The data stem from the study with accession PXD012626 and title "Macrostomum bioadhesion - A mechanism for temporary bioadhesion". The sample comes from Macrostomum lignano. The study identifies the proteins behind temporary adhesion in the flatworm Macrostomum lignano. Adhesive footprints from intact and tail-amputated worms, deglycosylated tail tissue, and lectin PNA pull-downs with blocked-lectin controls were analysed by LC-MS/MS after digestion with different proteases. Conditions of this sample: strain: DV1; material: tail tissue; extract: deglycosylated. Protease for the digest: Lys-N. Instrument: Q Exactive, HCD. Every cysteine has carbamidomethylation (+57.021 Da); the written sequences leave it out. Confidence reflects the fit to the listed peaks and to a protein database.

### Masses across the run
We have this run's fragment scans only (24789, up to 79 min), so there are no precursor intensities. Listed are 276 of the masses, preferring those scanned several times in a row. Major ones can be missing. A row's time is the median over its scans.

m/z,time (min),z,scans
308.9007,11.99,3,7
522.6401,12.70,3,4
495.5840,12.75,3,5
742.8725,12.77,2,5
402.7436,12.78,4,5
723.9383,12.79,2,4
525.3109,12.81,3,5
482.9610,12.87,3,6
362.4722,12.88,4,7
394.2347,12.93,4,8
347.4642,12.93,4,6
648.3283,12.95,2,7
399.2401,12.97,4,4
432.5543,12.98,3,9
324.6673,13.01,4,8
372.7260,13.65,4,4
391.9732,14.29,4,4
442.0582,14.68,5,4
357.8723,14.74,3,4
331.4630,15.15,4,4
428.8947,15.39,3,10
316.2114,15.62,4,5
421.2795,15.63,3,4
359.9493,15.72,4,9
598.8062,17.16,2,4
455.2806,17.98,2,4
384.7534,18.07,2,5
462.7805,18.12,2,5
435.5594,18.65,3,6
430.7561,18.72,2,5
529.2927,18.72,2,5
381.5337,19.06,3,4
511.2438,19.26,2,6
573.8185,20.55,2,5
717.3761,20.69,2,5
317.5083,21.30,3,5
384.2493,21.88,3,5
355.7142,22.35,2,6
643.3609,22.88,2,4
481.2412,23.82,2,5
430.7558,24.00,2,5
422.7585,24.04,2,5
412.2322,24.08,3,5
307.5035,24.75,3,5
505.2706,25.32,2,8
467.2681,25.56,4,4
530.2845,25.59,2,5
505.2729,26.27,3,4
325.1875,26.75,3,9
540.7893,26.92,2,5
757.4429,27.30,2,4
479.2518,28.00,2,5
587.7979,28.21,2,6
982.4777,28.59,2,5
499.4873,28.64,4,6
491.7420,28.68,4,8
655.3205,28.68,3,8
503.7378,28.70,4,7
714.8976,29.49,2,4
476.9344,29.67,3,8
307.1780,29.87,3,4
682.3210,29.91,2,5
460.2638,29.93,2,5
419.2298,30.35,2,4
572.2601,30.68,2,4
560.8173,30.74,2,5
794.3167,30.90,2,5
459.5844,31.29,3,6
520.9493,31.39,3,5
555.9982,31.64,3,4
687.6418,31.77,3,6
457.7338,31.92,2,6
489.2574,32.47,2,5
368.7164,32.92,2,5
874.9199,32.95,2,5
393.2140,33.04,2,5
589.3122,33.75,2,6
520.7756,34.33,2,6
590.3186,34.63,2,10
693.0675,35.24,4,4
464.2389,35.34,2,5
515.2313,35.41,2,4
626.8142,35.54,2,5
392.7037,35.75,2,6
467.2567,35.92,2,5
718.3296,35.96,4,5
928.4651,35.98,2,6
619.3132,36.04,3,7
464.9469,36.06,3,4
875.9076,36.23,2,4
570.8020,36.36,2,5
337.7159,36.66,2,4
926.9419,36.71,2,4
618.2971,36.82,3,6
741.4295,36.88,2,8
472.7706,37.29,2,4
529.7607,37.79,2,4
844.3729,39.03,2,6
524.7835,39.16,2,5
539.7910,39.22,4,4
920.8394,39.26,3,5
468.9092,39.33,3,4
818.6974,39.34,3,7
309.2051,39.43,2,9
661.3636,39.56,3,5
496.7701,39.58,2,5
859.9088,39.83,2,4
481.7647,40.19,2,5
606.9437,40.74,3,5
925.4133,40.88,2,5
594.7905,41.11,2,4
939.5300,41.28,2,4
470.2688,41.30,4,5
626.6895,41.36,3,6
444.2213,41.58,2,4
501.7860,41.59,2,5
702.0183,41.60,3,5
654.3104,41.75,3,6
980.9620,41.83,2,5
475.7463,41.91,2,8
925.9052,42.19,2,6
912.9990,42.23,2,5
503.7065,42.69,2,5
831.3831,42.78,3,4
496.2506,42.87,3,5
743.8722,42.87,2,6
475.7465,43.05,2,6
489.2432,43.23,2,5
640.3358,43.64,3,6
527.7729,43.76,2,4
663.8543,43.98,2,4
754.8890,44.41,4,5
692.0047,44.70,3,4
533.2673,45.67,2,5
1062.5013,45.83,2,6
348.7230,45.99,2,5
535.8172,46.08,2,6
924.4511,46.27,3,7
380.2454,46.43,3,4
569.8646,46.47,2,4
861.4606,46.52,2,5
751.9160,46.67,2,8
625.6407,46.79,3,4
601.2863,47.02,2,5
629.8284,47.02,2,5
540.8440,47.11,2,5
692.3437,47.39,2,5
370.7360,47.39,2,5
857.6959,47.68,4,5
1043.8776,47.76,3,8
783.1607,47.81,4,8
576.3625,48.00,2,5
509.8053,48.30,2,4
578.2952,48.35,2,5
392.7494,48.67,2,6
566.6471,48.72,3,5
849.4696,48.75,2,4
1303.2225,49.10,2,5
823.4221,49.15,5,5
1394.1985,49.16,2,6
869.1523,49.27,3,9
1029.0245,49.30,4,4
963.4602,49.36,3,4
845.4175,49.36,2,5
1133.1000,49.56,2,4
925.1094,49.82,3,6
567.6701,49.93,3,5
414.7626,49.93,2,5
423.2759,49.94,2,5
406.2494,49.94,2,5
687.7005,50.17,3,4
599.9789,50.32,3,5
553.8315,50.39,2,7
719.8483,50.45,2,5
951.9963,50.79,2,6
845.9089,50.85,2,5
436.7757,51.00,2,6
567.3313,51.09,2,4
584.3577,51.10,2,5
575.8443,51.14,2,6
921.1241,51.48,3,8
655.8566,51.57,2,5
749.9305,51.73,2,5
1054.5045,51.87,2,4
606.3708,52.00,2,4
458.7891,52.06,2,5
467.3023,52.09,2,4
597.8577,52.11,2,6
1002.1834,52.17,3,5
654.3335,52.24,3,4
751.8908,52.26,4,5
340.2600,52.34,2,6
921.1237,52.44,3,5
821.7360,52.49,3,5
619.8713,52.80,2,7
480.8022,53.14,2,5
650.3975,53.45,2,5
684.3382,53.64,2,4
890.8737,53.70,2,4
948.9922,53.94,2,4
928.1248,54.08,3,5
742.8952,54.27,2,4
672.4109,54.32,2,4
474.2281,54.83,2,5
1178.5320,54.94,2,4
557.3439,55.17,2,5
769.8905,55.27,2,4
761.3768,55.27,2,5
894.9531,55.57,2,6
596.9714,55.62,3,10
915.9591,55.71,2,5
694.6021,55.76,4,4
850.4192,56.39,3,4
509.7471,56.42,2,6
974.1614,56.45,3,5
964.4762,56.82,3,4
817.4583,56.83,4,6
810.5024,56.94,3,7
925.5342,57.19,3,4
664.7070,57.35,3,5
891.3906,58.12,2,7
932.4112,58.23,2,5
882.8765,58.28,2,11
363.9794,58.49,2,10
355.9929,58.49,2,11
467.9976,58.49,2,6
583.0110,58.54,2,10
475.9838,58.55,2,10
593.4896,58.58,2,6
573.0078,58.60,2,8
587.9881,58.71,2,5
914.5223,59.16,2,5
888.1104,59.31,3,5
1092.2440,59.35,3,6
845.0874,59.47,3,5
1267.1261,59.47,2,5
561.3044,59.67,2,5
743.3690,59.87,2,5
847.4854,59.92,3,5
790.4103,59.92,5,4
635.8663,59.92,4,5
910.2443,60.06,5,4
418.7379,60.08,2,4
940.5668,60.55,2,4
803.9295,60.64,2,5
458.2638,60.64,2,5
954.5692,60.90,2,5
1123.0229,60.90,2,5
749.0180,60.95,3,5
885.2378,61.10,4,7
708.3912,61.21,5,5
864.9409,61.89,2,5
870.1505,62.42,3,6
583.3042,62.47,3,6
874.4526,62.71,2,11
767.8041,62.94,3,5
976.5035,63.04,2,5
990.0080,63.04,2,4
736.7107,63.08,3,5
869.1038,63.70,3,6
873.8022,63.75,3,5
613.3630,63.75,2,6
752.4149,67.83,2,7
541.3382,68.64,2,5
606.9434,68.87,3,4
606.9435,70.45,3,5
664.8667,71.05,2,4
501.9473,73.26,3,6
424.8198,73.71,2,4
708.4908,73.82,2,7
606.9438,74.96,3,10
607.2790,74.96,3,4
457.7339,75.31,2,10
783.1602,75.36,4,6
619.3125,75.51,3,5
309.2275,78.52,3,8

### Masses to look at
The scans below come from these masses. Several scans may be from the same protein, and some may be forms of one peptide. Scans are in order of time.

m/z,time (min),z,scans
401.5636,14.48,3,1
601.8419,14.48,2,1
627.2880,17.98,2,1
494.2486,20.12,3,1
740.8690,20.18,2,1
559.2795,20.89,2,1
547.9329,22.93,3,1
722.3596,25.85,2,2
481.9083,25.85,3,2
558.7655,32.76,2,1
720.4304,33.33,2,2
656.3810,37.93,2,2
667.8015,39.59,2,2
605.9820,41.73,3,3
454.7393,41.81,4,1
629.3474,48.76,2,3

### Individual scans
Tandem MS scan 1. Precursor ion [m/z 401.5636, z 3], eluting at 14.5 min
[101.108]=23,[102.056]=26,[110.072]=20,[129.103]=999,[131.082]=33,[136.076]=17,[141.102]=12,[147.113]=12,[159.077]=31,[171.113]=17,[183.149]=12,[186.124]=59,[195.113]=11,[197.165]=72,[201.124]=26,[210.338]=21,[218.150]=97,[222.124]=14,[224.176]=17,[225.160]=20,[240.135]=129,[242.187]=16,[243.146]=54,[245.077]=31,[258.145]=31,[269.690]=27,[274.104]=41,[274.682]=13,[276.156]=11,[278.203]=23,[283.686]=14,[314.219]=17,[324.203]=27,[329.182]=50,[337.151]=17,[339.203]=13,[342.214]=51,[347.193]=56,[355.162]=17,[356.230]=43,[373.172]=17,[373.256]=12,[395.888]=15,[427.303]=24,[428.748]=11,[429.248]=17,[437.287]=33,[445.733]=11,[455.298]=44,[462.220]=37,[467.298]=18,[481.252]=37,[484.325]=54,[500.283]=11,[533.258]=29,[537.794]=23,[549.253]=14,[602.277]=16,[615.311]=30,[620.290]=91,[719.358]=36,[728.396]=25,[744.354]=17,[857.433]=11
Annotated peaks: 218.150 is y2, 347.193 is y3, 462.220 is y4, 533.258 is y5, 620.290 is y6, 719.358 is y7, 481.252 is y10++, 537.794 is y11++, 242.187 is b2, 356.230 is b4, 484.325 is b5, 428.748 is b9++, 201.124 is y2-NH3, 329.182 is y3-H2O, 602.277 is y6-H2O, 224.176 is b2-H2O, 225.160 is b2-NH3, 141.102 is b3-H2O++, 339.203 is b4-NH3, 467.298 is b5-NH3, 283.686 is b6-NH3++, 101.108 is a1, 395.888 is parent-NH3+++, 240.135 is int VSA-H2O, 243.146 is int GGK, 258.145 is int VSA, 274.104 is int SAD, 342.214 is int GGKV, 355.162 is int DEK-H2O, 373.172 is int DEK, 102.056 is immonium E
Best candidate: KLGGKVSADEKA
P(correct): 0.99
Could also be: none found

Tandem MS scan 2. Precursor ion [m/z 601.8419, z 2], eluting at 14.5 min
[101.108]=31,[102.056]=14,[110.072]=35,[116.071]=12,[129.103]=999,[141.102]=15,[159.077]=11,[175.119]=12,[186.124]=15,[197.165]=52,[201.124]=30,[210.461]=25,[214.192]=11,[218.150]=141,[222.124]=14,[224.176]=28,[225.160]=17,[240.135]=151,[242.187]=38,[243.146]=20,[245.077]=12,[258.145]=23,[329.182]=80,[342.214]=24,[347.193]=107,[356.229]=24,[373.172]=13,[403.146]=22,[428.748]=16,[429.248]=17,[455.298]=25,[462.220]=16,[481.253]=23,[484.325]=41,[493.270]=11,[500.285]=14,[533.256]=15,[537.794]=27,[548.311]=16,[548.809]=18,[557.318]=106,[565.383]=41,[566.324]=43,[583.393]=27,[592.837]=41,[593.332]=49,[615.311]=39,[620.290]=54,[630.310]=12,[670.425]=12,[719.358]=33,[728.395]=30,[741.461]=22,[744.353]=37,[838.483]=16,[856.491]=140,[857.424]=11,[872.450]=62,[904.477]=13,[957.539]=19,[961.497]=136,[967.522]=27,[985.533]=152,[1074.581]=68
Same neutral mass as scan 1, in a different charge state and at about the same time. Recurring here: scan 1's y2, y3, y4, y5, y6, y7, y10++ and y11++.
Annotated peaks: 218.150 is y2, 347.193 is y3, 462.220 is y4, 533.256 is y5, 620.290 is y6, 719.358 is y7, 904.477 is y9, 961.497 is y10, 481.253 is y10++, 1074.581 is y11, 537.794 is y11++, 242.187 is b2, 356.229 is b4, 484.325 is b5, 583.393 is b6, 670.425 is b7, 741.461 is b8, 856.491 is b9, 428.748 is b9++, 985.533 is b10, 493.270 is b10++, 557.318 is b11++, 201.124 is y2-NH3, 329.182 is y3-H2O, 224.176 is b2-H2O, 225.160 is b2-NH3, 565.383 is b6-H2O, 838.483 is b9-H2O, 967.522 is b10-H2O, 548.311 is b11-H2O++, 548.809 is b11-NH3++, 101.108 is a1, 214.192 is a2, 957.539 is a10, 592.837 is parent-H2O++, 593.332 is parent-NH3++, 159.077 is int SA, 186.124 is int GK, 240.135 is int EK-H2O, 243.146 is int GGK, 245.077 is int DE, 258.145 is int EK, 342.214 is int GGKV, 373.172 is int DEK, 403.146 is int SADE, 102.056 is immonium E, 429.248 is b9++ iso1
Best candidate: KLGGKVSADEKA
P(correct): 0.99
Could also be: none found

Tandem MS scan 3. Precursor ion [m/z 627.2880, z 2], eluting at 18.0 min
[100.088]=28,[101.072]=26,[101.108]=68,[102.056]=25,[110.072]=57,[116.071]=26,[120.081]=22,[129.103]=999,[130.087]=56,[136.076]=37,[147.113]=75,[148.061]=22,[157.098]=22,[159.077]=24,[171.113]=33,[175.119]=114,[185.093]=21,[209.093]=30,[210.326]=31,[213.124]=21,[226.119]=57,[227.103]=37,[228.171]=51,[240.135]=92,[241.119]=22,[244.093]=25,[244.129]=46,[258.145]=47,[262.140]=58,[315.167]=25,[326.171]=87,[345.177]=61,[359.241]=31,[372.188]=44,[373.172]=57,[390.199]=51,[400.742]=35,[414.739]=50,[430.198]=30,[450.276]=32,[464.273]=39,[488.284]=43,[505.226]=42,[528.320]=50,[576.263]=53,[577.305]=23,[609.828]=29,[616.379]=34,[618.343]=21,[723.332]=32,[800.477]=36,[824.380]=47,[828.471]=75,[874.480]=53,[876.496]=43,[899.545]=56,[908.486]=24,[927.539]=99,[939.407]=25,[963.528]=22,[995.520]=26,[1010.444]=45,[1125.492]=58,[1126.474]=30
Annotated peaks: 147.113 is y1, 262.140 is y2, 390.199 is y3, 505.226 is y4, 576.263 is y5, 723.332 is y6, 824.380 is y7, 939.407 is y8, 1010.444 is y9, 244.129 is b2, 315.167 is b3, 430.198 is b4, 129.103 is y1-H2O, 130.087 is y1-NH3, 372.188 is y3-H2O, 373.172 is y3-NH3, 226.119 is b2-H2O, 227.103 is b2-NH3, 101.108 is a1, 101.072 is immonium Q, 120.081 is immonium F
Best candidate: KDADTFADQDK
P(correct): 0.99
Could also be: none found

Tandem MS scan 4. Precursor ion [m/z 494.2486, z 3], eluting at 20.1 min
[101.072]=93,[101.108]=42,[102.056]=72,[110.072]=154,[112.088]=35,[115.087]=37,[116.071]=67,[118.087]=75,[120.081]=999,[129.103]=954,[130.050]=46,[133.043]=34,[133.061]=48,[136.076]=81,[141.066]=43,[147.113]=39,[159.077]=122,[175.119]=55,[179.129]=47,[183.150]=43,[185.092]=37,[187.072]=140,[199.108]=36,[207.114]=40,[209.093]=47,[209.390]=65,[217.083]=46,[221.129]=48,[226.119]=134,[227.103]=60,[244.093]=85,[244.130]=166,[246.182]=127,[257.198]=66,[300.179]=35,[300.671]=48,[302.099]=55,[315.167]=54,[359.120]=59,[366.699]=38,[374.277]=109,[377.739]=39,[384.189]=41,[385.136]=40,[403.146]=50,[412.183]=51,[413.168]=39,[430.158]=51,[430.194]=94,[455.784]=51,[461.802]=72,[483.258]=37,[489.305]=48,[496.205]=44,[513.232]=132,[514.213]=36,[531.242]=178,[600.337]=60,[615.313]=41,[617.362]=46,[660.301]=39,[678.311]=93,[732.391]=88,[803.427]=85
Relative to scan 3, the neutral mass is about 227.16 Da heavier. The peaks in common include that scan's b2, b3 and b4. Moved by the same mass: that scan's y1 to 374.277 (y3 here), y2 to 489.305 (y4 here), y3 to 617.362 (y5 here), y4 to 732.391 (y6 here), y5 to 803.427 (y7 here).
Annotated peaks: 118.087 is y1, 246.182 is y2, 374.277 is y3, 489.305 is y4, 617.362 is y5, 732.391 is y6, 366.699 is y6++, 803.427 is y7, 244.130 is b2, 315.167 is b3, 430.194 is b4, 531.242 is b5, 678.311 is b6, 179.129 is y3-NH3++, 600.337 is y5-NH3, 300.179 is y5-H2O++, 300.671 is y5-NH3++, 226.119 is b2-H2O, 227.103 is b2-NH3, 412.183 is b4-H2O, 413.168 is b4-NH3, 513.232 is b5-H2O, 514.213 is b5-NH3, 660.301 is b6-H2O, 101.108 is a1, 159.077 is int DA-CO, 187.072 is int DA, 217.083 is int DT, 244.093 is int DQ, 257.198 is int KK, 302.099 is int DAD, 359.120 is int DQD, 403.146 is int DADT, 430.158 is int ADQD, 101.072 is immonium Q, 120.081 is immonium F
Best candidate: KDADTFADQDKKV
P(correct): 0.99
Could also be: none found

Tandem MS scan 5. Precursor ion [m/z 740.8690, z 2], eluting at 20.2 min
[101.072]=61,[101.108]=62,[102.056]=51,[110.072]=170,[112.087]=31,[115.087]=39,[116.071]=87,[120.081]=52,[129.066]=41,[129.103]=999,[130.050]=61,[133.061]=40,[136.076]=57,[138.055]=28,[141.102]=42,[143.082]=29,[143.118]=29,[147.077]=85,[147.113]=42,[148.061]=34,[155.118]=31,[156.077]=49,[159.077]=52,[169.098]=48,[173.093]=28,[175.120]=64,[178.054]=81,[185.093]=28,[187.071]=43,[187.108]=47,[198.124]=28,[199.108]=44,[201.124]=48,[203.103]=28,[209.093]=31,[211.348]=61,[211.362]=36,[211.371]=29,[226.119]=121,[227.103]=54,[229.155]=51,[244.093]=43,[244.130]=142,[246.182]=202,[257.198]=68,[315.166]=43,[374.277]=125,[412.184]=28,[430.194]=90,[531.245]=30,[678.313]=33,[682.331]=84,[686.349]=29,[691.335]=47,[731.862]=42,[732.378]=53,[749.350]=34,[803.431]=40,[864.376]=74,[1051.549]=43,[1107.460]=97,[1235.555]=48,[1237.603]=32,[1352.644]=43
The same neutral mass as scan 4, in a different charge state and at about the same time. Recurring here: that scan's b2, b3, b4, b5, b6, y2, y3 and y7.
Annotated peaks: 246.182 is y2, 374.277 is y3, 803.431 is y7, 1051.549 is y9, 1237.603 is y11, 1352.644 is y12, 244.130 is b2, 315.166 is b3, 430.194 is b4, 531.245 is b5, 678.313 is b6, 749.350 is b7, 864.376 is b8, 1107.460 is b10, 1235.555 is b11, 682.331 is b12++, 229.155 is y2-NH3, 226.119 is b2-H2O, 227.103 is b2-NH3, 412.184 is b4-H2O, 101.108 is a1, 731.862 is parent-H2O++, 101.072 is immonium Q, 120.081 is immonium F
Best candidate: KDADTFADQDKKV
P(correct): 0.99
Could also be: none found

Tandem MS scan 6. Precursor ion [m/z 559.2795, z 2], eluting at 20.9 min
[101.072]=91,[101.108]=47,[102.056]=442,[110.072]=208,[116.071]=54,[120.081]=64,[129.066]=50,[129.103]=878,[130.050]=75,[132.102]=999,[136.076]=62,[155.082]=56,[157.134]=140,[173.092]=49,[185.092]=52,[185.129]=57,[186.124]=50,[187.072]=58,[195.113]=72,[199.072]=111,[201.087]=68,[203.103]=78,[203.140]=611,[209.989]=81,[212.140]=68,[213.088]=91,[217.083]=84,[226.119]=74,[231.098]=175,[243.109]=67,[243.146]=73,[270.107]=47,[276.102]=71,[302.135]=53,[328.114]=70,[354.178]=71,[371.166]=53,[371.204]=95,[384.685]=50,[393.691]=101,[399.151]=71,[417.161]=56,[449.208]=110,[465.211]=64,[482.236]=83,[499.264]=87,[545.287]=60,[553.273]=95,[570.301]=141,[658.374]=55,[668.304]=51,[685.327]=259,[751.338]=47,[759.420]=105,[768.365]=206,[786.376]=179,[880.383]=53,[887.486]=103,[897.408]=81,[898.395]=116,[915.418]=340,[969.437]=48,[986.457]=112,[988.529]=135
Annotated peaks: 132.102 is y1, 203.140 is y2, 243.146 is b2, 371.204 is b3, 499.264 is b4, 570.301 is b5, 685.327 is b6, 786.376 is b7, 393.691 is b7++, 915.418 is b8, 986.457 is b9, 185.129 is y2-H2O, 226.119 is b2-NH3, 354.178 is b3-NH3, 482.236 is b4-NH3, 553.273 is b5-NH3, 668.304 is b6-NH3, 768.365 is b7-H2O, 384.685 is b7-H2O++, 897.408 is b8-H2O, 898.395 is b8-NH3, 449.208 is b8-H2O++, 969.437 is b9-NH3, 101.108 is a1, 173.092 is int EA-CO, 187.072 is int AD, 199.072 is int DT-H2O, 201.087 is int EA, 203.103 is int TE-CO, 213.088 is int TE-H2O, 217.083 is int DT, 231.098 is int TE, 243.109 is int NQ, 302.135 is int TEA, 371.166 is int NQQ, 417.161 is int ADTE, 101.072 is immonium Q, 102.056 is immonium E
Best candidate: KNQQADTEAL
P(correct): 0.99
Could also be: none found
Further peaks fit a co-eluting peptide: KTQTIIRPC (2+, m/z 558.81): 276.102 is y2, 545.287 is y4, 658.374 is y5, 759.420 is y6, 988.529 is y8

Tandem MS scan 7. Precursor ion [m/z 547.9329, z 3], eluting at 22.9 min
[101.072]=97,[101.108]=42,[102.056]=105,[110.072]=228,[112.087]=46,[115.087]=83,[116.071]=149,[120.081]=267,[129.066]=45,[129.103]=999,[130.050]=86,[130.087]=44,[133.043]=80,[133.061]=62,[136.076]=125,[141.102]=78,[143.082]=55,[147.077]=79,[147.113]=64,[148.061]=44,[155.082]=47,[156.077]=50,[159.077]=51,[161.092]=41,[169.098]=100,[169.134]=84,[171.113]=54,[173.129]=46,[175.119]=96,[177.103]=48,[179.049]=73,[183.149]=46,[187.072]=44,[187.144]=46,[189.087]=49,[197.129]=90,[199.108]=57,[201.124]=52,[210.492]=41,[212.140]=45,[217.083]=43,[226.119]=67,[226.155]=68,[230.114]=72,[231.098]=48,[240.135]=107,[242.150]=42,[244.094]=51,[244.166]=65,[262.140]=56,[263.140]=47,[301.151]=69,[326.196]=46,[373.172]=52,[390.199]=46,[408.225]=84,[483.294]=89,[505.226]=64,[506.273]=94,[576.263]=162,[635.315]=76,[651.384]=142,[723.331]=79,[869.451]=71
Compared with scan 3, the neutral mass is about 388.22 Da heavier. Recurring here: that scan's y1, y2, y3, y4, y5 and y6.
Annotated peaks: 147.113 is y1, 262.140 is y2, 390.199 is y3, 505.226 is y4, 576.263 is y5, 723.331 is y6, 129.103 is y1-H2O, 130.087 is y1-NH3, 373.172 is y3-NH3, 212.140 is b2-CH4SO, 101.108 is a1, 101.072 is immonium Q, 120.081 is immonium F
Best candidate: KM[Oxidation]IKDADTFADQDK
P(correct): 0.90
Could also be: none found

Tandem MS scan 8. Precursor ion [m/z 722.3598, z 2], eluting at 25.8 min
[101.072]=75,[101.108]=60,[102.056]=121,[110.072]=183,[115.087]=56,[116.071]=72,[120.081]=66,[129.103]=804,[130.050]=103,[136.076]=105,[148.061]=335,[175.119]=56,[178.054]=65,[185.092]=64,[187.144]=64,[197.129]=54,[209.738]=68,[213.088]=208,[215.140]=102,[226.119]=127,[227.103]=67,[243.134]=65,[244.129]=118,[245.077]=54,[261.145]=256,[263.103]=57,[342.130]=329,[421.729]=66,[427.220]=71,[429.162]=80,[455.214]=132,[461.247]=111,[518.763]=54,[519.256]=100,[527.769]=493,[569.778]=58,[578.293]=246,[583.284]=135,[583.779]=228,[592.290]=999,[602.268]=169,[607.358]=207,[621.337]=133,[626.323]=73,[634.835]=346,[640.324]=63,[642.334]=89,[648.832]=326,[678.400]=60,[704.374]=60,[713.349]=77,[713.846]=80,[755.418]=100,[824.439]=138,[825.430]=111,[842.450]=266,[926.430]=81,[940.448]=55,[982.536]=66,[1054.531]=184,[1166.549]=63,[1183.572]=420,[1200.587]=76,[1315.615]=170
Annotated peaks: 148.061 is y1, 261.145 is y2, 602.268 is y5, 1200.587 is y10, 1315.615 is y11, 244.129 is b2, 642.334 is b5, 755.418 is b6, 842.450 is b7, 421.729 is b7++, 1054.531 is b9, 527.769 is b9++, 1183.572 is b10, 592.290 is b10++, 648.832 is b11++, 130.050 is y1-H2O, 243.134 is y2-H2O, 226.119 is b2-H2O, 227.103 is b2-NH3, 824.439 is b7-H2O, 825.430 is b7-NH3, 461.247 is b8-H2O++, 518.763 is b9-H2O++, 519.256 is b9-NH3++, 1166.549 is b10-NH3, 583.284 is b10-H2O++, 583.779 is b10-NH3++, 640.324 is b11-NH3++, 101.108 is a1, 713.349 is parent-H2O++, 713.846 is parent-NH3++, 185.092 is int SP, 213.088 is int PD, 245.077 is int DE, 342.130 is int PDE, 429.162 is int SPDE, 455.214 is int PDEI, 101.072 is immonium Q, 102.056 is immonium E
Best candidate: KDQNRLSPDEIE
P(correct): 0.99
Could also be: none found

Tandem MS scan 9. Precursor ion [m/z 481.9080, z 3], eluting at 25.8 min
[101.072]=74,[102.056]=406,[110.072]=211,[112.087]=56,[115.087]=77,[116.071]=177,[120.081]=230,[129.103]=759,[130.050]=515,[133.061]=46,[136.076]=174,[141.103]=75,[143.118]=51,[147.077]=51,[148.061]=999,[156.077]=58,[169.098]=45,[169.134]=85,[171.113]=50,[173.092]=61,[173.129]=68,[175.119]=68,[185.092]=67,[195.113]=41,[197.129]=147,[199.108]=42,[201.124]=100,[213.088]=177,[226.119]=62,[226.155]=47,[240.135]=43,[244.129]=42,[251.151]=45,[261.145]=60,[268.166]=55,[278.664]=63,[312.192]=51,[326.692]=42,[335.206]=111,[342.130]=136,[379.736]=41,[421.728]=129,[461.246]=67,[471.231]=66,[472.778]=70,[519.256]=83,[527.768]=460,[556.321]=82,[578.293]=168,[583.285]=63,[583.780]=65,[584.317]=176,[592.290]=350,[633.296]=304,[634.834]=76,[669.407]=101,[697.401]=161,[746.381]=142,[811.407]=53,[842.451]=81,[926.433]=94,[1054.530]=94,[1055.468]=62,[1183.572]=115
The same neutral mass as scan 8, in a different charge state and at about the same time. Shared peaks include scan 8's b7, b7++, b9, b9++, b10, b10++, y1 and y2.
Annotated peaks: 148.061 is y1, 261.145 is y2, 244.129 is b2, 842.451 is b7, 421.728 is b7++, 1054.530 is b9, 527.768 is b9++, 1183.572 is b10, 592.290 is b10++, 130.050 is y1-H2O, 471.231 is y8-NH3++, 226.119 is b2-H2O, 461.246 is b8-H2O++, 519.256 is b9-NH3++, 583.285 is b10-H2O++, 583.780 is b10-NH3++, 342.130 is int PDE, 101.072 is immonium Q, 102.056 is immonium E, 112.087 is immonium R-NH3
Best candidate: KDQNRLSPDEIE
P(correct): 0.90
Could also be: none found

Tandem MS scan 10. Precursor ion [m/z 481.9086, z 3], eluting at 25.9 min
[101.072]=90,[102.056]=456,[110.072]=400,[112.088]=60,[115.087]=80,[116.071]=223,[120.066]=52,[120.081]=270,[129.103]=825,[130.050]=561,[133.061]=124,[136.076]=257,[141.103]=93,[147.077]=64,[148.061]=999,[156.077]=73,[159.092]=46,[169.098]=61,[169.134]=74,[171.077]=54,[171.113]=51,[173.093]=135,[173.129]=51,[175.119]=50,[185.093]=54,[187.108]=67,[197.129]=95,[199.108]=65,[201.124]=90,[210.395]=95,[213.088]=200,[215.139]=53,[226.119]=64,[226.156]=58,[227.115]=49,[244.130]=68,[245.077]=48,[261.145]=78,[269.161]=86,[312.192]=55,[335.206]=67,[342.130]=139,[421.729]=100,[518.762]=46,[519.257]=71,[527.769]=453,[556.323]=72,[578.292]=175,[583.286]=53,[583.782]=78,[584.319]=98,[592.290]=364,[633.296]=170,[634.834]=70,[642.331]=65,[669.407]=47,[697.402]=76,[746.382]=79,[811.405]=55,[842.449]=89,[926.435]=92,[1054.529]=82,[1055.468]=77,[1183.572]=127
The same neutral mass as scan 8, in a different charge state and at about the same time. Shared peaks include that scan's b7, b7++, b9, b9++, b10, b10++, y1 and y2.
Annotated peaks: 148.061 is y1, 261.145 is y2, 244.130 is b2, 642.331 is b5, 842.449 is b7, 421.729 is b7++, 1054.529 is b9, 527.769 is b9++, 1183.572 is b10, 592.290 is b10++, 130.050 is y1-H2O, 226.119 is b2-H2O, 518.762 is b9-H2O++, 519.257 is b9-NH3++, 583.286 is b10-H2O++, 583.782 is b10-NH3++, 342.130 is int PDE, 101.072 is immonium Q, 102.056 is immonium E, 112.088 is immonium R-NH3
Best candidate: KDQNRLSPDEIE
P(correct): 0.99
Could also be: none found

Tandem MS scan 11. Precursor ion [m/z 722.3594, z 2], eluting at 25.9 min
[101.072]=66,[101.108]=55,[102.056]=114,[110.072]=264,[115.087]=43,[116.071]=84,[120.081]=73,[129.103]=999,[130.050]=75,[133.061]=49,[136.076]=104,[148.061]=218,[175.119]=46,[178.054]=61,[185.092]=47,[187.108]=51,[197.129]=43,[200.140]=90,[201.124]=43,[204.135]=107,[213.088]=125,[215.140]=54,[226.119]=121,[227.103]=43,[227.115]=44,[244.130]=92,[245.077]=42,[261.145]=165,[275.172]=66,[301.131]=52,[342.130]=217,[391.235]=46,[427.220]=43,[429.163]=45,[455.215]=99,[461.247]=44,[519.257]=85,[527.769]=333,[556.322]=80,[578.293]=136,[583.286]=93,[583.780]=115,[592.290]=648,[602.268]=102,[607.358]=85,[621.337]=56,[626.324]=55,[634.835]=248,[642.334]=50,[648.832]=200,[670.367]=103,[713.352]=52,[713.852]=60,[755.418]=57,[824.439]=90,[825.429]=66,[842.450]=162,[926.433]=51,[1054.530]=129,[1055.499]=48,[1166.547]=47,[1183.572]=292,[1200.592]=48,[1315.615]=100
The same neutral mass as scan 10, at another charge and at about the same time. Shared peaks include scan 10's b5, b7, b9, b9++, b10, b10++, y1 and y2.
Annotated peaks: 148.061 is y1, 261.145 is y2, 602.268 is y5, 1200.592 is y10, 1315.615 is y11, 244.130 is b2, 642.334 is b5, 755.418 is b6, 842.450 is b7, 1054.530 is b9, 527.769 is b9++, 1183.572 is b10, 592.290 is b10++, 648.832 is b11++, 130.050 is y1-H2O, 1055.499 is y9-NH3, 226.119 is b2-H2O, 227.103 is b2-NH3, 824.439 is b7-H2O, 825.429 is b7-NH3, 461.247 is b8-H2O++, 519.257 is b9-NH3++, 1166.547 is b10-NH3, 583.286 is b10-H2O++, 583.780 is b10-NH3++, 101.108 is a1, 713.352 is parent-H2O++, 713.852 is parent-NH3++, 185.092 is int SP, 201.124 is int LS, 213.088 is int PD, 245.077 is int DE, 342.130 is int PDE, 429.163 is int SPDE, 455.215 is int PDEI, 101.072 is immonium Q, 102.056 is immonium E
Best candidate: KDQNRLSPDEIE
P(correct): 0.99
Could also be: none found

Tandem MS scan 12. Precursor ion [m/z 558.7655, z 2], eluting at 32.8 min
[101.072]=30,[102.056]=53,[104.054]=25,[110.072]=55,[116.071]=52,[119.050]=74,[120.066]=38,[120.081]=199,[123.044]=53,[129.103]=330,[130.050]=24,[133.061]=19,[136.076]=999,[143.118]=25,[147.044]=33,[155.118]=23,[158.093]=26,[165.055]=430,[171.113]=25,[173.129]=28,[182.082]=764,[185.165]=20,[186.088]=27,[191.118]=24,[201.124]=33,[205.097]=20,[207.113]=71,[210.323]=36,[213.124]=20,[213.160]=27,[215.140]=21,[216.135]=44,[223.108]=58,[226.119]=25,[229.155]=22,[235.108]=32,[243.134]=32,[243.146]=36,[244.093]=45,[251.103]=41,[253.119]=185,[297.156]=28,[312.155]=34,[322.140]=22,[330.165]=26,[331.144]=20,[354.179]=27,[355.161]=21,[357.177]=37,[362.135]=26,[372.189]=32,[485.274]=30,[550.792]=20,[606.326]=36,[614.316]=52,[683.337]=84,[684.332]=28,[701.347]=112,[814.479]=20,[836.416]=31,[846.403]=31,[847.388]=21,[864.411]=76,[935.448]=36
Annotated peaks: 182.082 is y1, 253.119 is y2, 243.146 is b2, 372.189 is b3, 485.274 is b4, 614.316 is b5, 701.347 is b6, 864.411 is b7, 935.448 is b8, 235.108 is y2-H2O, 226.119 is b2-NH3, 354.179 is b3-H2O, 355.161 is b3-NH3, 683.337 is b6-H2O, 846.403 is b7-H2O, 847.388 is b7-NH3, 836.416 is a7, 215.140 is int EL-CO, 223.108 is int SY-CO, 243.134 is int EL, 244.093 is int NE, 251.103 is int SY, 312.155 is int LES-H2O, 322.140 is int SYA, 330.165 is int LES, 357.177 is int NEL, 102.056 is immonium E, 136.076 is immonium Y
Best candidate: KNELESYAY
P(correct): 0.99
Could also be: none found

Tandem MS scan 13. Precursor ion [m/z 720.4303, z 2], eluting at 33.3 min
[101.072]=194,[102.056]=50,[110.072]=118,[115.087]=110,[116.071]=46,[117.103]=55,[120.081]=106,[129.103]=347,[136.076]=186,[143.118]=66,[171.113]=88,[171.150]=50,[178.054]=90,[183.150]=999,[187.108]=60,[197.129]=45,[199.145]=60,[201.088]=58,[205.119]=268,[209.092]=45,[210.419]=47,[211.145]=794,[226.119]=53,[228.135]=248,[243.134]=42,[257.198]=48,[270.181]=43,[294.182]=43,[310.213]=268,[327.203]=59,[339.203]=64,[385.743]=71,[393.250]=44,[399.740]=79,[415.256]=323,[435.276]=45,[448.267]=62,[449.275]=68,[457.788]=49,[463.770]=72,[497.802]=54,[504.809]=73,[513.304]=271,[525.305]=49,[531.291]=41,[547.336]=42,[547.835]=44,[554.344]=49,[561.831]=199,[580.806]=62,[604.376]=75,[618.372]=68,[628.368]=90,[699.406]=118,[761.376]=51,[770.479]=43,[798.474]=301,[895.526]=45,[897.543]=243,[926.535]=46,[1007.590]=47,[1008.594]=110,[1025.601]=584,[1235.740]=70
Annotated peaks: 205.119 is y2, 415.256 is y4, 257.198 is b2, 628.368 is b5, 699.406 is b6, 798.474 is b7, 399.740 is b7++, 897.543 is b8, 449.275 is b8++, 1025.601 is b9, 513.304 is b9++, 561.831 is b10++, 1235.740 is b11, 618.372 is b11++, 187.108 is y2-H2O, 525.305 is y5-H2O, 1007.590 is b9-H2O, 770.479 is a7, 270.181 is int AVV, 310.213 is int PIV, 327.203 is int VVQ, 339.203 is int QPI, 101.072 is immonium Q, 102.056 is immonium E
Best candidate: KKELEAVVQPIVS
P(correct): 0.99
Could also be: none found

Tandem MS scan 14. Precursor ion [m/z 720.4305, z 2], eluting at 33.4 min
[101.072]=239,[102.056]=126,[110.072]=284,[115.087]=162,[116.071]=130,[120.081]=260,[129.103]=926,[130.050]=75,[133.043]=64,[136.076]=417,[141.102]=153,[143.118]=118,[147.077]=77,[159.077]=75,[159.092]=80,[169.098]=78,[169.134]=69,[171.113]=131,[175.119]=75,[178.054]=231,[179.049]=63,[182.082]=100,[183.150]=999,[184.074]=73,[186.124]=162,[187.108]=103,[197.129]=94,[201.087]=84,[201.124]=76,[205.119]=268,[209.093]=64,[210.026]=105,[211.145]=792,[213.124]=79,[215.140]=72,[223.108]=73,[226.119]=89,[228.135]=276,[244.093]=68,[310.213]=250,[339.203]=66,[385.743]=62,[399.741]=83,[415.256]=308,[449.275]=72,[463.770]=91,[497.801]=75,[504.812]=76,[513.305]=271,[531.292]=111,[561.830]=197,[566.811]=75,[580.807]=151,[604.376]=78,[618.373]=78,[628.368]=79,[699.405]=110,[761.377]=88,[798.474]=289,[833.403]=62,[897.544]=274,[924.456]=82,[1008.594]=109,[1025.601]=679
The same precursor as scan 13 and at about the same time. The peaks in common include that scan's b8, b8++, b9, b9++, b10++, b11++, y2 and y4.
Annotated peaks: 205.119 is y2, 415.256 is y4, 628.368 is b5, 699.405 is b6, 798.474 is b7, 399.741 is b7++, 897.544 is b8, 449.275 is b8++, 1025.601 is b9, 513.305 is b9++, 561.830 is b10++, 618.373 is b11++, 187.108 is y2-H2O, 310.213 is int PIV, 339.203 is int QPI, 101.072 is immonium Q, 102.056 is immonium E
Best candidate: KKELEAVVQPIVS
P(correct): 0.99
Could also be: none found

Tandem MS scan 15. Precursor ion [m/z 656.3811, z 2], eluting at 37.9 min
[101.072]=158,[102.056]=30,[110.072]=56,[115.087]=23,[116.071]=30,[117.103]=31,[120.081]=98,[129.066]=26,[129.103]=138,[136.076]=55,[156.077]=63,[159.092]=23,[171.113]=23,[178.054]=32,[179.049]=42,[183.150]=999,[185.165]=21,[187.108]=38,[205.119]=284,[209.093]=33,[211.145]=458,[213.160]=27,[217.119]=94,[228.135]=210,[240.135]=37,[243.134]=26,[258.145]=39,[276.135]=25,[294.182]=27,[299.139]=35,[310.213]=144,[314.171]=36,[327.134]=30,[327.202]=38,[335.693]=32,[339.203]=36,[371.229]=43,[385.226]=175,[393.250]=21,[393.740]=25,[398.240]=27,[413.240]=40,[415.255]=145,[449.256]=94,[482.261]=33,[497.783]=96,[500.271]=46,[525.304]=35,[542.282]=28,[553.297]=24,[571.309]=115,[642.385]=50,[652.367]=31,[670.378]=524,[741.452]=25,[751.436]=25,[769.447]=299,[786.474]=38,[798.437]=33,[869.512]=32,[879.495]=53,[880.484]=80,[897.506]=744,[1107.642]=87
Relative to scan 13, the neutral mass is about 128.10 Da lighter. Recurring here: scan 13's y2 and y4. Shifted by that mass, divided by the ion's charge: that scan's b5 to 500.271 (b4 here), b6 to 571.309 (b5 here), b7 to 670.378 (b6 here), b7++ to 335.693 (b6++ here), b8 to 769.447 (b7 here).
Annotated peaks: 205.119 is y2, 415.255 is y4, 642.385 is y6, 741.452 is y7, 258.145 is b2, 371.229 is b3, 500.271 is b4, 571.309 is b5, 670.378 is b6, 335.693 is b6++, 769.447 is b7, 385.226 is b7++, 897.506 is b8, 449.256 is b8++, 497.783 is b9++, 1107.642 is b10, 187.108 is y2-H2O, 525.304 is y5-H2O, 240.135 is b2-H2O, 482.261 is b4-H2O, 553.297 is b5-H2O, 652.367 is b6-H2O, 751.436 is b7-H2O, 879.495 is b8-H2O, 880.484 is b8-NH3, 869.512 is a8, 171.113 is int AV, 183.150 is int PI-CO, 185.165 is int IV-CO, 211.145 is int PI, 213.160 is int IV, 228.135 is int VQ, 243.134 is int EL, 310.213 is int PIV, 314.171 is int LEA, 327.202 is int VVQ, 339.203 is int QPI, 398.240 is int AVVQ, 413.240 is int LEAV, 101.072 is immonium Q, 102.056 is immonium E
Best candidate: KELEAVVQPIVS
P(correct): 0.99
Could also be: none found

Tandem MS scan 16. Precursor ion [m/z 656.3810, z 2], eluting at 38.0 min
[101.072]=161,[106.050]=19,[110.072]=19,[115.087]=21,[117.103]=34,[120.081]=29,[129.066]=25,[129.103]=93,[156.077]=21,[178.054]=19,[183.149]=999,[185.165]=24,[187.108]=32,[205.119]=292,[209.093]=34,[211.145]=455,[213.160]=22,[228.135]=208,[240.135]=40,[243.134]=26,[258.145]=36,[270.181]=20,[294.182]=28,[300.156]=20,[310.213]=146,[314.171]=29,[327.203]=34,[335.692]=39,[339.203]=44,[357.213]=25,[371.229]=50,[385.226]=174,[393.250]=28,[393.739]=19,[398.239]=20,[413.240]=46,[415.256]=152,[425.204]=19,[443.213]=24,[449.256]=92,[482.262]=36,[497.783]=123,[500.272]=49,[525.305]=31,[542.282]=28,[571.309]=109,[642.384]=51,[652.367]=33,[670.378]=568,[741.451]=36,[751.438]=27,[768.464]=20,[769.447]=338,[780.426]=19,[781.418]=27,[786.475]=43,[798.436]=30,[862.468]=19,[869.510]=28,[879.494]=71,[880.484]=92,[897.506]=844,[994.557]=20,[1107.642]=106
The same precursor as scan 15 and at about the same time. Shared peaks include scan 15's b8, b8++, b9++, b10, y2, y4, y6 and y7.
Annotated peaks: 106.050 is y1, 205.119 is y2, 415.256 is y4, 642.384 is y6, 741.451 is y7, 258.145 is b2, 371.229 is b3, 500.272 is b4, 571.309 is b5, 670.378 is b6, 335.692 is b6++, 769.447 is b7, 385.226 is b7++, 897.506 is b8, 449.256 is b8++, 994.557 is b9, 497.783 is b9++, 1107.642 is b10, 187.108 is y2-H2O, 525.305 is y5-H2O, 240.135 is b2-H2O, 482.262 is b4-H2O, 652.367 is b6-H2O, 751.438 is b7-H2O, 879.494 is b8-H2O, 880.484 is b8-NH3, 869.510 is a8, 183.149 is int PI-CO, 185.165 is int IV-CO, 211.145 is int PI, 213.160 is int IV, 228.135 is int VQ, 243.134 is int EL, 270.181 is int AVV, 300.156 is int EAV, 310.213 is int PIV, 314.171 is int LEA, 327.203 is int VVQ, 339.203 is int QPI, 398.239 is int AVVQ, 413.240 is int LEAV, 443.213 is int ELEA, 101.072 is immonium Q
Best candidate: KELEAVVQPIVS
P(correct): 0.99
Could also be: none found

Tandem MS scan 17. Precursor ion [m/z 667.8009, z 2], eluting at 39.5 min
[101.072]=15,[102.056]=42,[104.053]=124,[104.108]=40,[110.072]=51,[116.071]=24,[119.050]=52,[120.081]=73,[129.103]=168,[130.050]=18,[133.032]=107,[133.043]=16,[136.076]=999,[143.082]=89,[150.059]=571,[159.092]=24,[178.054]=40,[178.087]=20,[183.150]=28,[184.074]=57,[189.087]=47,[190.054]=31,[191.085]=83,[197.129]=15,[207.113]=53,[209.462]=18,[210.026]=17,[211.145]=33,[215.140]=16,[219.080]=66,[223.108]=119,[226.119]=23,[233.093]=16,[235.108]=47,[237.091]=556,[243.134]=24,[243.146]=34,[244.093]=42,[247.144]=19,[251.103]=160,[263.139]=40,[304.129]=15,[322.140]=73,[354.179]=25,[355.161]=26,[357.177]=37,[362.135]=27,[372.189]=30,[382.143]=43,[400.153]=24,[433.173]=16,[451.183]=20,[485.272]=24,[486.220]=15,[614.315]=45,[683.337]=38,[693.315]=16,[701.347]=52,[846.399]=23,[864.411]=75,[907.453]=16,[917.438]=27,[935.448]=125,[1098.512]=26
Compared with scan 12, the neutral mass is about 218.07 Da heavier. Recurring here: scan 12's b2, b3, b4, b5, b6, b7 and b8. Shifted by that mass: that scan's y1 to 400.153 (y3 here).
Annotated peaks: 150.059 is y1, 237.091 is y2, 400.153 is y3, 243.146 is b2, 372.189 is b3, 485.272 is b4, 614.315 is b5, 701.347 is b6, 864.411 is b7, 935.448 is b8, 1098.512 is b9, 219.080 is y2-H2O, 382.143 is y3-H2O, 226.119 is b2-NH3, 354.179 is b3-H2O, 355.161 is b3-NH3, 683.337 is b6-H2O, 846.399 is b7-H2O, 917.438 is b8-H2O, 907.453 is a8, 207.113 is int YA-CO, 215.140 is int EL-CO, 223.108 is int SY-CO, 233.093 is int SY-H2O, 235.108 is int YA, 243.134 is int EL, 244.093 is int NE, 251.103 is int SY, 304.129 is int SYA-H2O, 322.140 is int SYA, 357.177 is int NEL, 451.183 is int ESYA, 486.220 is int NELE, 102.056 is immonium E, 104.053 is immonium M, 136.076 is immonium Y
Best candidate: KNELESYAYSM
P(correct): 0.99
Could also be: none found

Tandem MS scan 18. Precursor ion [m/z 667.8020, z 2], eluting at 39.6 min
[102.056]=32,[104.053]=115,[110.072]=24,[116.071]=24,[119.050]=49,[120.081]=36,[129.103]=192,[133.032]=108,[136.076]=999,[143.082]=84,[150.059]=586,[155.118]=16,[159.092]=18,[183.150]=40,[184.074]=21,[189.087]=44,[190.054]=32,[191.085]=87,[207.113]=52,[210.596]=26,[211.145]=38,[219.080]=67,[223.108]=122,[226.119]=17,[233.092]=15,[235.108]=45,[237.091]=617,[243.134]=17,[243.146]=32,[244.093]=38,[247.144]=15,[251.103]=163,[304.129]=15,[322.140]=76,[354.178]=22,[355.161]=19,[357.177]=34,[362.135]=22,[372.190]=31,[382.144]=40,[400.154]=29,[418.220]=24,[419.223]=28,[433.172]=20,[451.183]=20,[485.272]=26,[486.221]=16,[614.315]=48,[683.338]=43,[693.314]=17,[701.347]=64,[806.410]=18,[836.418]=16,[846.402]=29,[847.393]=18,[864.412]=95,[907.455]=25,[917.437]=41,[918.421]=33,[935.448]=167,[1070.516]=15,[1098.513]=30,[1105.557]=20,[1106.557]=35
Same precursor as scan 17 and at about the same time. Shared peaks include that scan's b5, b6, b7, b8, b9, y1, y2 and y3.
Annotated peaks: 150.059 is y1, 237.091 is y2, 400.154 is y3, 243.146 is b2, 372.190 is b3, 485.272 is b4, 614.315 is b5, 701.347 is b6, 864.412 is b7, 935.448 is b8, 1098.513 is b9, 219.080 is y2-H2O, 382.144 is y3-H2O, 226.119 is b2-NH3, 354.178 is b3-H2O, 355.161 is b3-NH3, 683.338 is b6-H2O, 846.402 is b7-H2O, 847.393 is b7-NH3, 917.437 is b8-H2O, 918.421 is b8-NH3, 836.418 is a7, 907.455 is a8, 1070.516 is a9, 207.113 is int YA-CO, 223.108 is int SY-CO, 233.092 is int SY-H2O, 235.108 is int YA, 243.134 is int EL, 244.093 is int NE, 251.103 is int SY, 304.129 is int SYA-H2O, 322.140 is int SYA, 357.177 is int NEL, 451.183 is int ESYA, 486.221 is int NELE, 102.056 is immonium E, 104.053 is immonium M, 136.076 is immonium Y
Best candidate: KNELESYAYSM
P(correct): 0.99
Could also be: none found

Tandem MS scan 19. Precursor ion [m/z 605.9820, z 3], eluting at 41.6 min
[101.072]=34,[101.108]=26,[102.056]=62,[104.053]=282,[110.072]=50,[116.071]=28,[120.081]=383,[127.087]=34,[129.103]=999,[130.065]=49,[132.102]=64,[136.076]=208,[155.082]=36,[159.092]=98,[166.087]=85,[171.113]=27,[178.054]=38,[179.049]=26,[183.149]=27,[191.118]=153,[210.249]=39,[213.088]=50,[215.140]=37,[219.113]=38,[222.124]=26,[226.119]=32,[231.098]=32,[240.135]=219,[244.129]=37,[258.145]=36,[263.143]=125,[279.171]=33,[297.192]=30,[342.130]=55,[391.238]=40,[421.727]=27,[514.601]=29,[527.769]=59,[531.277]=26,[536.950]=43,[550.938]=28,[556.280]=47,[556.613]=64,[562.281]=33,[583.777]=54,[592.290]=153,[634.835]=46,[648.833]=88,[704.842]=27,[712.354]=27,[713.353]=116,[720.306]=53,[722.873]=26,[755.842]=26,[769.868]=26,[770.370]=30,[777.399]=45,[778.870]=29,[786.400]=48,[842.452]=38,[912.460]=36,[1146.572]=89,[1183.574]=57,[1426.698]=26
Relative to scan 8, the neutral mass is about 372.22 Da heavier. The peaks in common include scan 8's b2, b7, b7++, b9++, b10, b10++ and b11++.
Annotated peaks: 132.102 is y1, 263.143 is y2, 391.238 is y3, 722.873 is y12++, 244.129 is b2, 842.452 is b7, 421.727 is b7++, 527.769 is b9++, 1183.574 is b10, 592.290 is b10++, 648.833 is b11++, 713.353 is b12++, 777.399 is b13++, 226.119 is b2-H2O, 583.777 is b10-NH3++, 704.842 is b12-NH3++, 101.108 is a1, 342.130 is int PDE, 712.354 is int PDEIEK, 101.072 is immonium Q, 102.056 is immonium E, 104.053 is immonium M
Best candidate: KDQNRLSPDEIEKMI
P(correct): 0.99
Could also be: none found

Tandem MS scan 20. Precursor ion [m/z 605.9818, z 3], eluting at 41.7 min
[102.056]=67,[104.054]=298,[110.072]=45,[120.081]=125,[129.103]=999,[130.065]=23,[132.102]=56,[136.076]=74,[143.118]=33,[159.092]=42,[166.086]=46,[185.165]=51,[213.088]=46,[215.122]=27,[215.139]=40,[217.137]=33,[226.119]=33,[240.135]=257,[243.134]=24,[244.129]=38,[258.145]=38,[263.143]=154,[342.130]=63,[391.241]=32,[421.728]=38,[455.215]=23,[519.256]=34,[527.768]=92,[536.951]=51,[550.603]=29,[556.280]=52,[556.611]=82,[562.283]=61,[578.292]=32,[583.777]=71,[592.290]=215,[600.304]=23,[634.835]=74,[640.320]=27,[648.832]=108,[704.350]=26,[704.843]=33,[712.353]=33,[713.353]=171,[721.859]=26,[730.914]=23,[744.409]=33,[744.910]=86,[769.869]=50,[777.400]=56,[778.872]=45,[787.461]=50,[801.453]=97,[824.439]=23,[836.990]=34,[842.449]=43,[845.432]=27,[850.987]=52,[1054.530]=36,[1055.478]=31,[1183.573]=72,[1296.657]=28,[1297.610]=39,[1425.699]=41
The same precursor as scan 19 and at about the same time. Shared peaks include that scan's b10, b10++, b11++, b12++, b13++, y1, y2 and y3.
Annotated peaks: 132.102 is y1, 263.143 is y2, 391.241 is y3, 244.129 is b2, 842.449 is b7, 421.728 is b7++, 1054.530 is b9, 527.768 is b9++, 1183.573 is b10, 592.290 is b10++, 1296.657 is b11, 648.832 is b11++, 1425.699 is b12, 713.353 is b12++, 777.400 is b13++, 226.119 is b2-H2O, 824.439 is b7-H2O, 519.256 is b9-NH3++, 583.777 is b10-NH3++, 640.320 is b11-NH3++, 704.350 is b12-H2O++, 704.843 is b12-NH3++, 600.304 is parent-NH3+++, 342.130 is int PDE, 455.215 is int PDEI, 712.353 is int PDEIEK, 102.056 is immonium E, 104.054 is immonium M
Best candidate: KDQNRLSPDEIEKMI
P(correct): 0.99
Could also be: none found

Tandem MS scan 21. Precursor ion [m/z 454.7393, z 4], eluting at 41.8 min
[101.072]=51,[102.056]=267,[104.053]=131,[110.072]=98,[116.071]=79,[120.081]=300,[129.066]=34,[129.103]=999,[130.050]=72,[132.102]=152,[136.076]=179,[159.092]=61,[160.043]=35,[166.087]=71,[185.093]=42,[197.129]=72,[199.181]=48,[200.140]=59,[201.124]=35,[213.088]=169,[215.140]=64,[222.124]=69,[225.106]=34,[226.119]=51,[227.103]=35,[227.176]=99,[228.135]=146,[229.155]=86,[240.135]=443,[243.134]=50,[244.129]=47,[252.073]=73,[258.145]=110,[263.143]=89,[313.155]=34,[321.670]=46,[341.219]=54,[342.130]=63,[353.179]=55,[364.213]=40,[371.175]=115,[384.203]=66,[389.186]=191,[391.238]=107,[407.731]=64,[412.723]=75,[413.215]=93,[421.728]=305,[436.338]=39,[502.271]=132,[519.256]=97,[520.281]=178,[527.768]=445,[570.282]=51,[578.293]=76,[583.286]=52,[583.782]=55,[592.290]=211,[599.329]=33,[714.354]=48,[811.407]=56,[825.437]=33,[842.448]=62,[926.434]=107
Same neutral mass as scan 19, at another charge and at about the same time. Recurring here: that scan's b2, b7, b7++, b9++, b10++, y1, y2 and y3.
Annotated peaks: 132.102 is y1, 263.143 is y2, 391.238 is y3, 520.281 is y4, 244.129 is b2, 321.670 is b5++, 842.448 is b7, 421.728 is b7++, 527.768 is b9++, 592.290 is b10++, 502.271 is y4-H2O, 226.119 is b2-H2O, 227.103 is b2-NH3, 313.155 is b5-NH3++, 412.723 is b7-H2O++, 413.215 is b7-NH3++, 519.256 is b9-NH3++, 583.286 is b10-H2O++, 583.782 is b10-NH3++, 342.130 is int PDE, 371.175 is int EKM-H2O, 389.186 is int EKM, 101.072 is immonium Q, 102.056 is immonium E, 104.053 is immonium M
Best candidate: KDQNRLSPDEIEKMI
P(correct): 0.99
Could also be: none found

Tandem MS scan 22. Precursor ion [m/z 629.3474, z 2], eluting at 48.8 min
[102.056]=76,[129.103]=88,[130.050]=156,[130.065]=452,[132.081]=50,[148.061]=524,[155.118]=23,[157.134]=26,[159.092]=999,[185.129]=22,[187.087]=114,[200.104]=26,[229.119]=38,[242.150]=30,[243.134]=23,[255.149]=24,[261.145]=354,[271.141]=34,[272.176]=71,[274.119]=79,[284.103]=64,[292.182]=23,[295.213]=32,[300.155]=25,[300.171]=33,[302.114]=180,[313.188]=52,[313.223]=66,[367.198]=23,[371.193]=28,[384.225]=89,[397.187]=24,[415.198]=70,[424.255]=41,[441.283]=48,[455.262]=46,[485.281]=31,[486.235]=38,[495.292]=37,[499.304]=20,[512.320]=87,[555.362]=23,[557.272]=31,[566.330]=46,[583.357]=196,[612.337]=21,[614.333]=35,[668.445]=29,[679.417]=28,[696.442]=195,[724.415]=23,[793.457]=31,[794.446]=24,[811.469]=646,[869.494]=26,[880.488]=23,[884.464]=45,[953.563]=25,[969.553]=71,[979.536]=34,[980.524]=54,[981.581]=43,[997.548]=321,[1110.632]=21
Annotated peaks: 148.061 is y1, 261.145 is y2, 313.223 is b3, 441.283 is b4, 512.320 is b5, 583.357 is b6, 292.182 is b6++, 696.442 is b7, 811.469 is b8, 997.548 is b9, 1110.632 is b10, 130.050 is y1-H2O, 243.134 is y2-H2O, 295.213 is b3-H2O, 424.255 is b4-NH3, 495.292 is b5-NH3, 566.330 is b6-NH3, 679.417 is b7-NH3, 793.457 is b8-H2O, 794.446 is b8-NH3, 979.536 is b9-H2O, 980.524 is b9-NH3, 555.362 is a6, 668.445 is a7, 969.553 is a9, 157.134 is int AI-CO, 185.129 is int AI, 200.104 is int QA, 229.119 is int ID, 242.150 is int IQ, 271.141 is int QAA, 272.176 is int WL-CO, 274.119 is int DW-CO, 300.155 is int AID, 300.171 is int WL, 302.114 is int DW, 313.188 is int AIQ, 371.193 is int AAID, 384.225 is int AIQA, 415.198 is int IDW, 486.235 is int AIDW, 102.056 is immonium E, 159.092 is immonium W
Best candidate: KAIQAAIDWLE
P(correct): 0.99
Could also be: none found

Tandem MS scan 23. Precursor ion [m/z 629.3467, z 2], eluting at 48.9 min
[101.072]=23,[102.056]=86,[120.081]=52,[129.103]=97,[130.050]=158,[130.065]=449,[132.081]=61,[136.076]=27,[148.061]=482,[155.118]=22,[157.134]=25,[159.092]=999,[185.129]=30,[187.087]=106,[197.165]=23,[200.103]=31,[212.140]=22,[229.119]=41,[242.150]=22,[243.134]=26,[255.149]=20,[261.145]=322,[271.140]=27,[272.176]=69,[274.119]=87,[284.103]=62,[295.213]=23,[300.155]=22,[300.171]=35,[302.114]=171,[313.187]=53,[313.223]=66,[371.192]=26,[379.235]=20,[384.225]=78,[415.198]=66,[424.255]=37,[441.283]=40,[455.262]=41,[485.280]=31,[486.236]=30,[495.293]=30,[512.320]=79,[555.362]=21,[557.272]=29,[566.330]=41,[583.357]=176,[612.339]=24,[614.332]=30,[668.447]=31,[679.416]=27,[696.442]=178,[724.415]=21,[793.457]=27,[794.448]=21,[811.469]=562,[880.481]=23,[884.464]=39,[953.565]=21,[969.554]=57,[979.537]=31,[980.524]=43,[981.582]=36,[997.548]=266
Same precursor as scan 22 and at about the same time. Shared peaks include that scan's b4, b5, b6, b7, b8, b9, y1 and y2.
Annotated peaks: 148.061 is y1, 261.145 is y2, 313.223 is b3, 441.283 is b4, 512.320 is b5, 583.357 is b6, 696.442 is b7, 811.469 is b8, 997.548 is b9, 130.050 is y1-H2O, 243.134 is y2-H2O, 295.213 is b3-H2O, 424.255 is b4-NH3, 495.293 is b5-NH3, 566.330 is b6-NH3, 679.416 is b7-NH3, 793.457 is b8-H2O, 794.448 is b8-NH3, 979.537 is b9-H2O, 980.524 is b9-NH3, 555.362 is a6, 668.447 is a7, 969.554 is a9, 157.134 is int AI-CO, 185.129 is int AI, 200.103 is int QA, 229.119 is int ID, 242.150 is int IQ, 271.140 is int QAA, 272.176 is int WL-CO, 274.119 is int DW-CO, 300.155 is int AID, 300.171 is int WL, 302.114 is int DW, 313.187 is int AIQ, 371.192 is int AAID, 384.225 is int AIQA, 415.198 is int IDW, 486.236 is int AIDW, 101.072 is immonium Q, 102.056 is immonium E, 159.092 is immonium W
Best candidate: KAIQAAIDWLE
P(correct): 0.99
Could also be: none found

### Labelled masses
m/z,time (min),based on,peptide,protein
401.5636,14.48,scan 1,KLGGKVSADEKA,BiP (A0A1I8H5I1)
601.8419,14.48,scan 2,KLGGKVSADEKA,BiP (A0A1I8H5I1)
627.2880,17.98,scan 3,KDADTFADQDK,BiP (A0A1I8H5I1)
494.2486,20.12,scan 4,KDADTFADQDKKV,BiP (A0A1I8H5I1)
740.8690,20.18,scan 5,KDADTFADQDKKV,BiP (A0A1I8H5I1)
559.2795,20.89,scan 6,KNQQADTEAL,BiP (A0A1I8H5I1)
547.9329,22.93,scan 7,KM[Oxidation]IKDADTFADQDK,BiP (A0A1I8H5I1)
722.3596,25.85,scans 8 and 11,KDQNRLSPDEIE,BiP (A0A1I8H5I1)
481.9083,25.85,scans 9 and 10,KDQNRLSPDEIE,BiP (A0A1I8H5I1)
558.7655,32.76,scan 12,KNELESYAY,BiP (A0A1I8H5I1)
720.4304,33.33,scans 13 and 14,KKELEAVVQPIVS,BiP (A0A1I8H5I1)
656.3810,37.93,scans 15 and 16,KELEAVVQPIVS,BiP (A0A1I8H5I1)
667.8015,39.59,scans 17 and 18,KNELESYAYSM,BiP (A0A1I8H5I1)
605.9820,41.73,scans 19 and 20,KDQNRLSPDEIEKMI,BiP (A0A1I8H5I1)
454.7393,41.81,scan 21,KDQNRLSPDEIEKMI,BiP (A0A1I8H5I1)
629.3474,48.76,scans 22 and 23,KAIQAAIDWLE,BiP (A0A1I8H5I1)

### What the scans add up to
- Scans 1, 2, 3, 4, 5, 6, 7, 8, 9, 10, 11, 12, 13, 14, 15, 16, 17, 18, 19, 20, 21, 22 and 23: 12 peptides of BiP (A0A1I8H5I1). These scans cover residues 547-574, 581-591, 600-611, 615-635 and 639-651 of its 679 residues.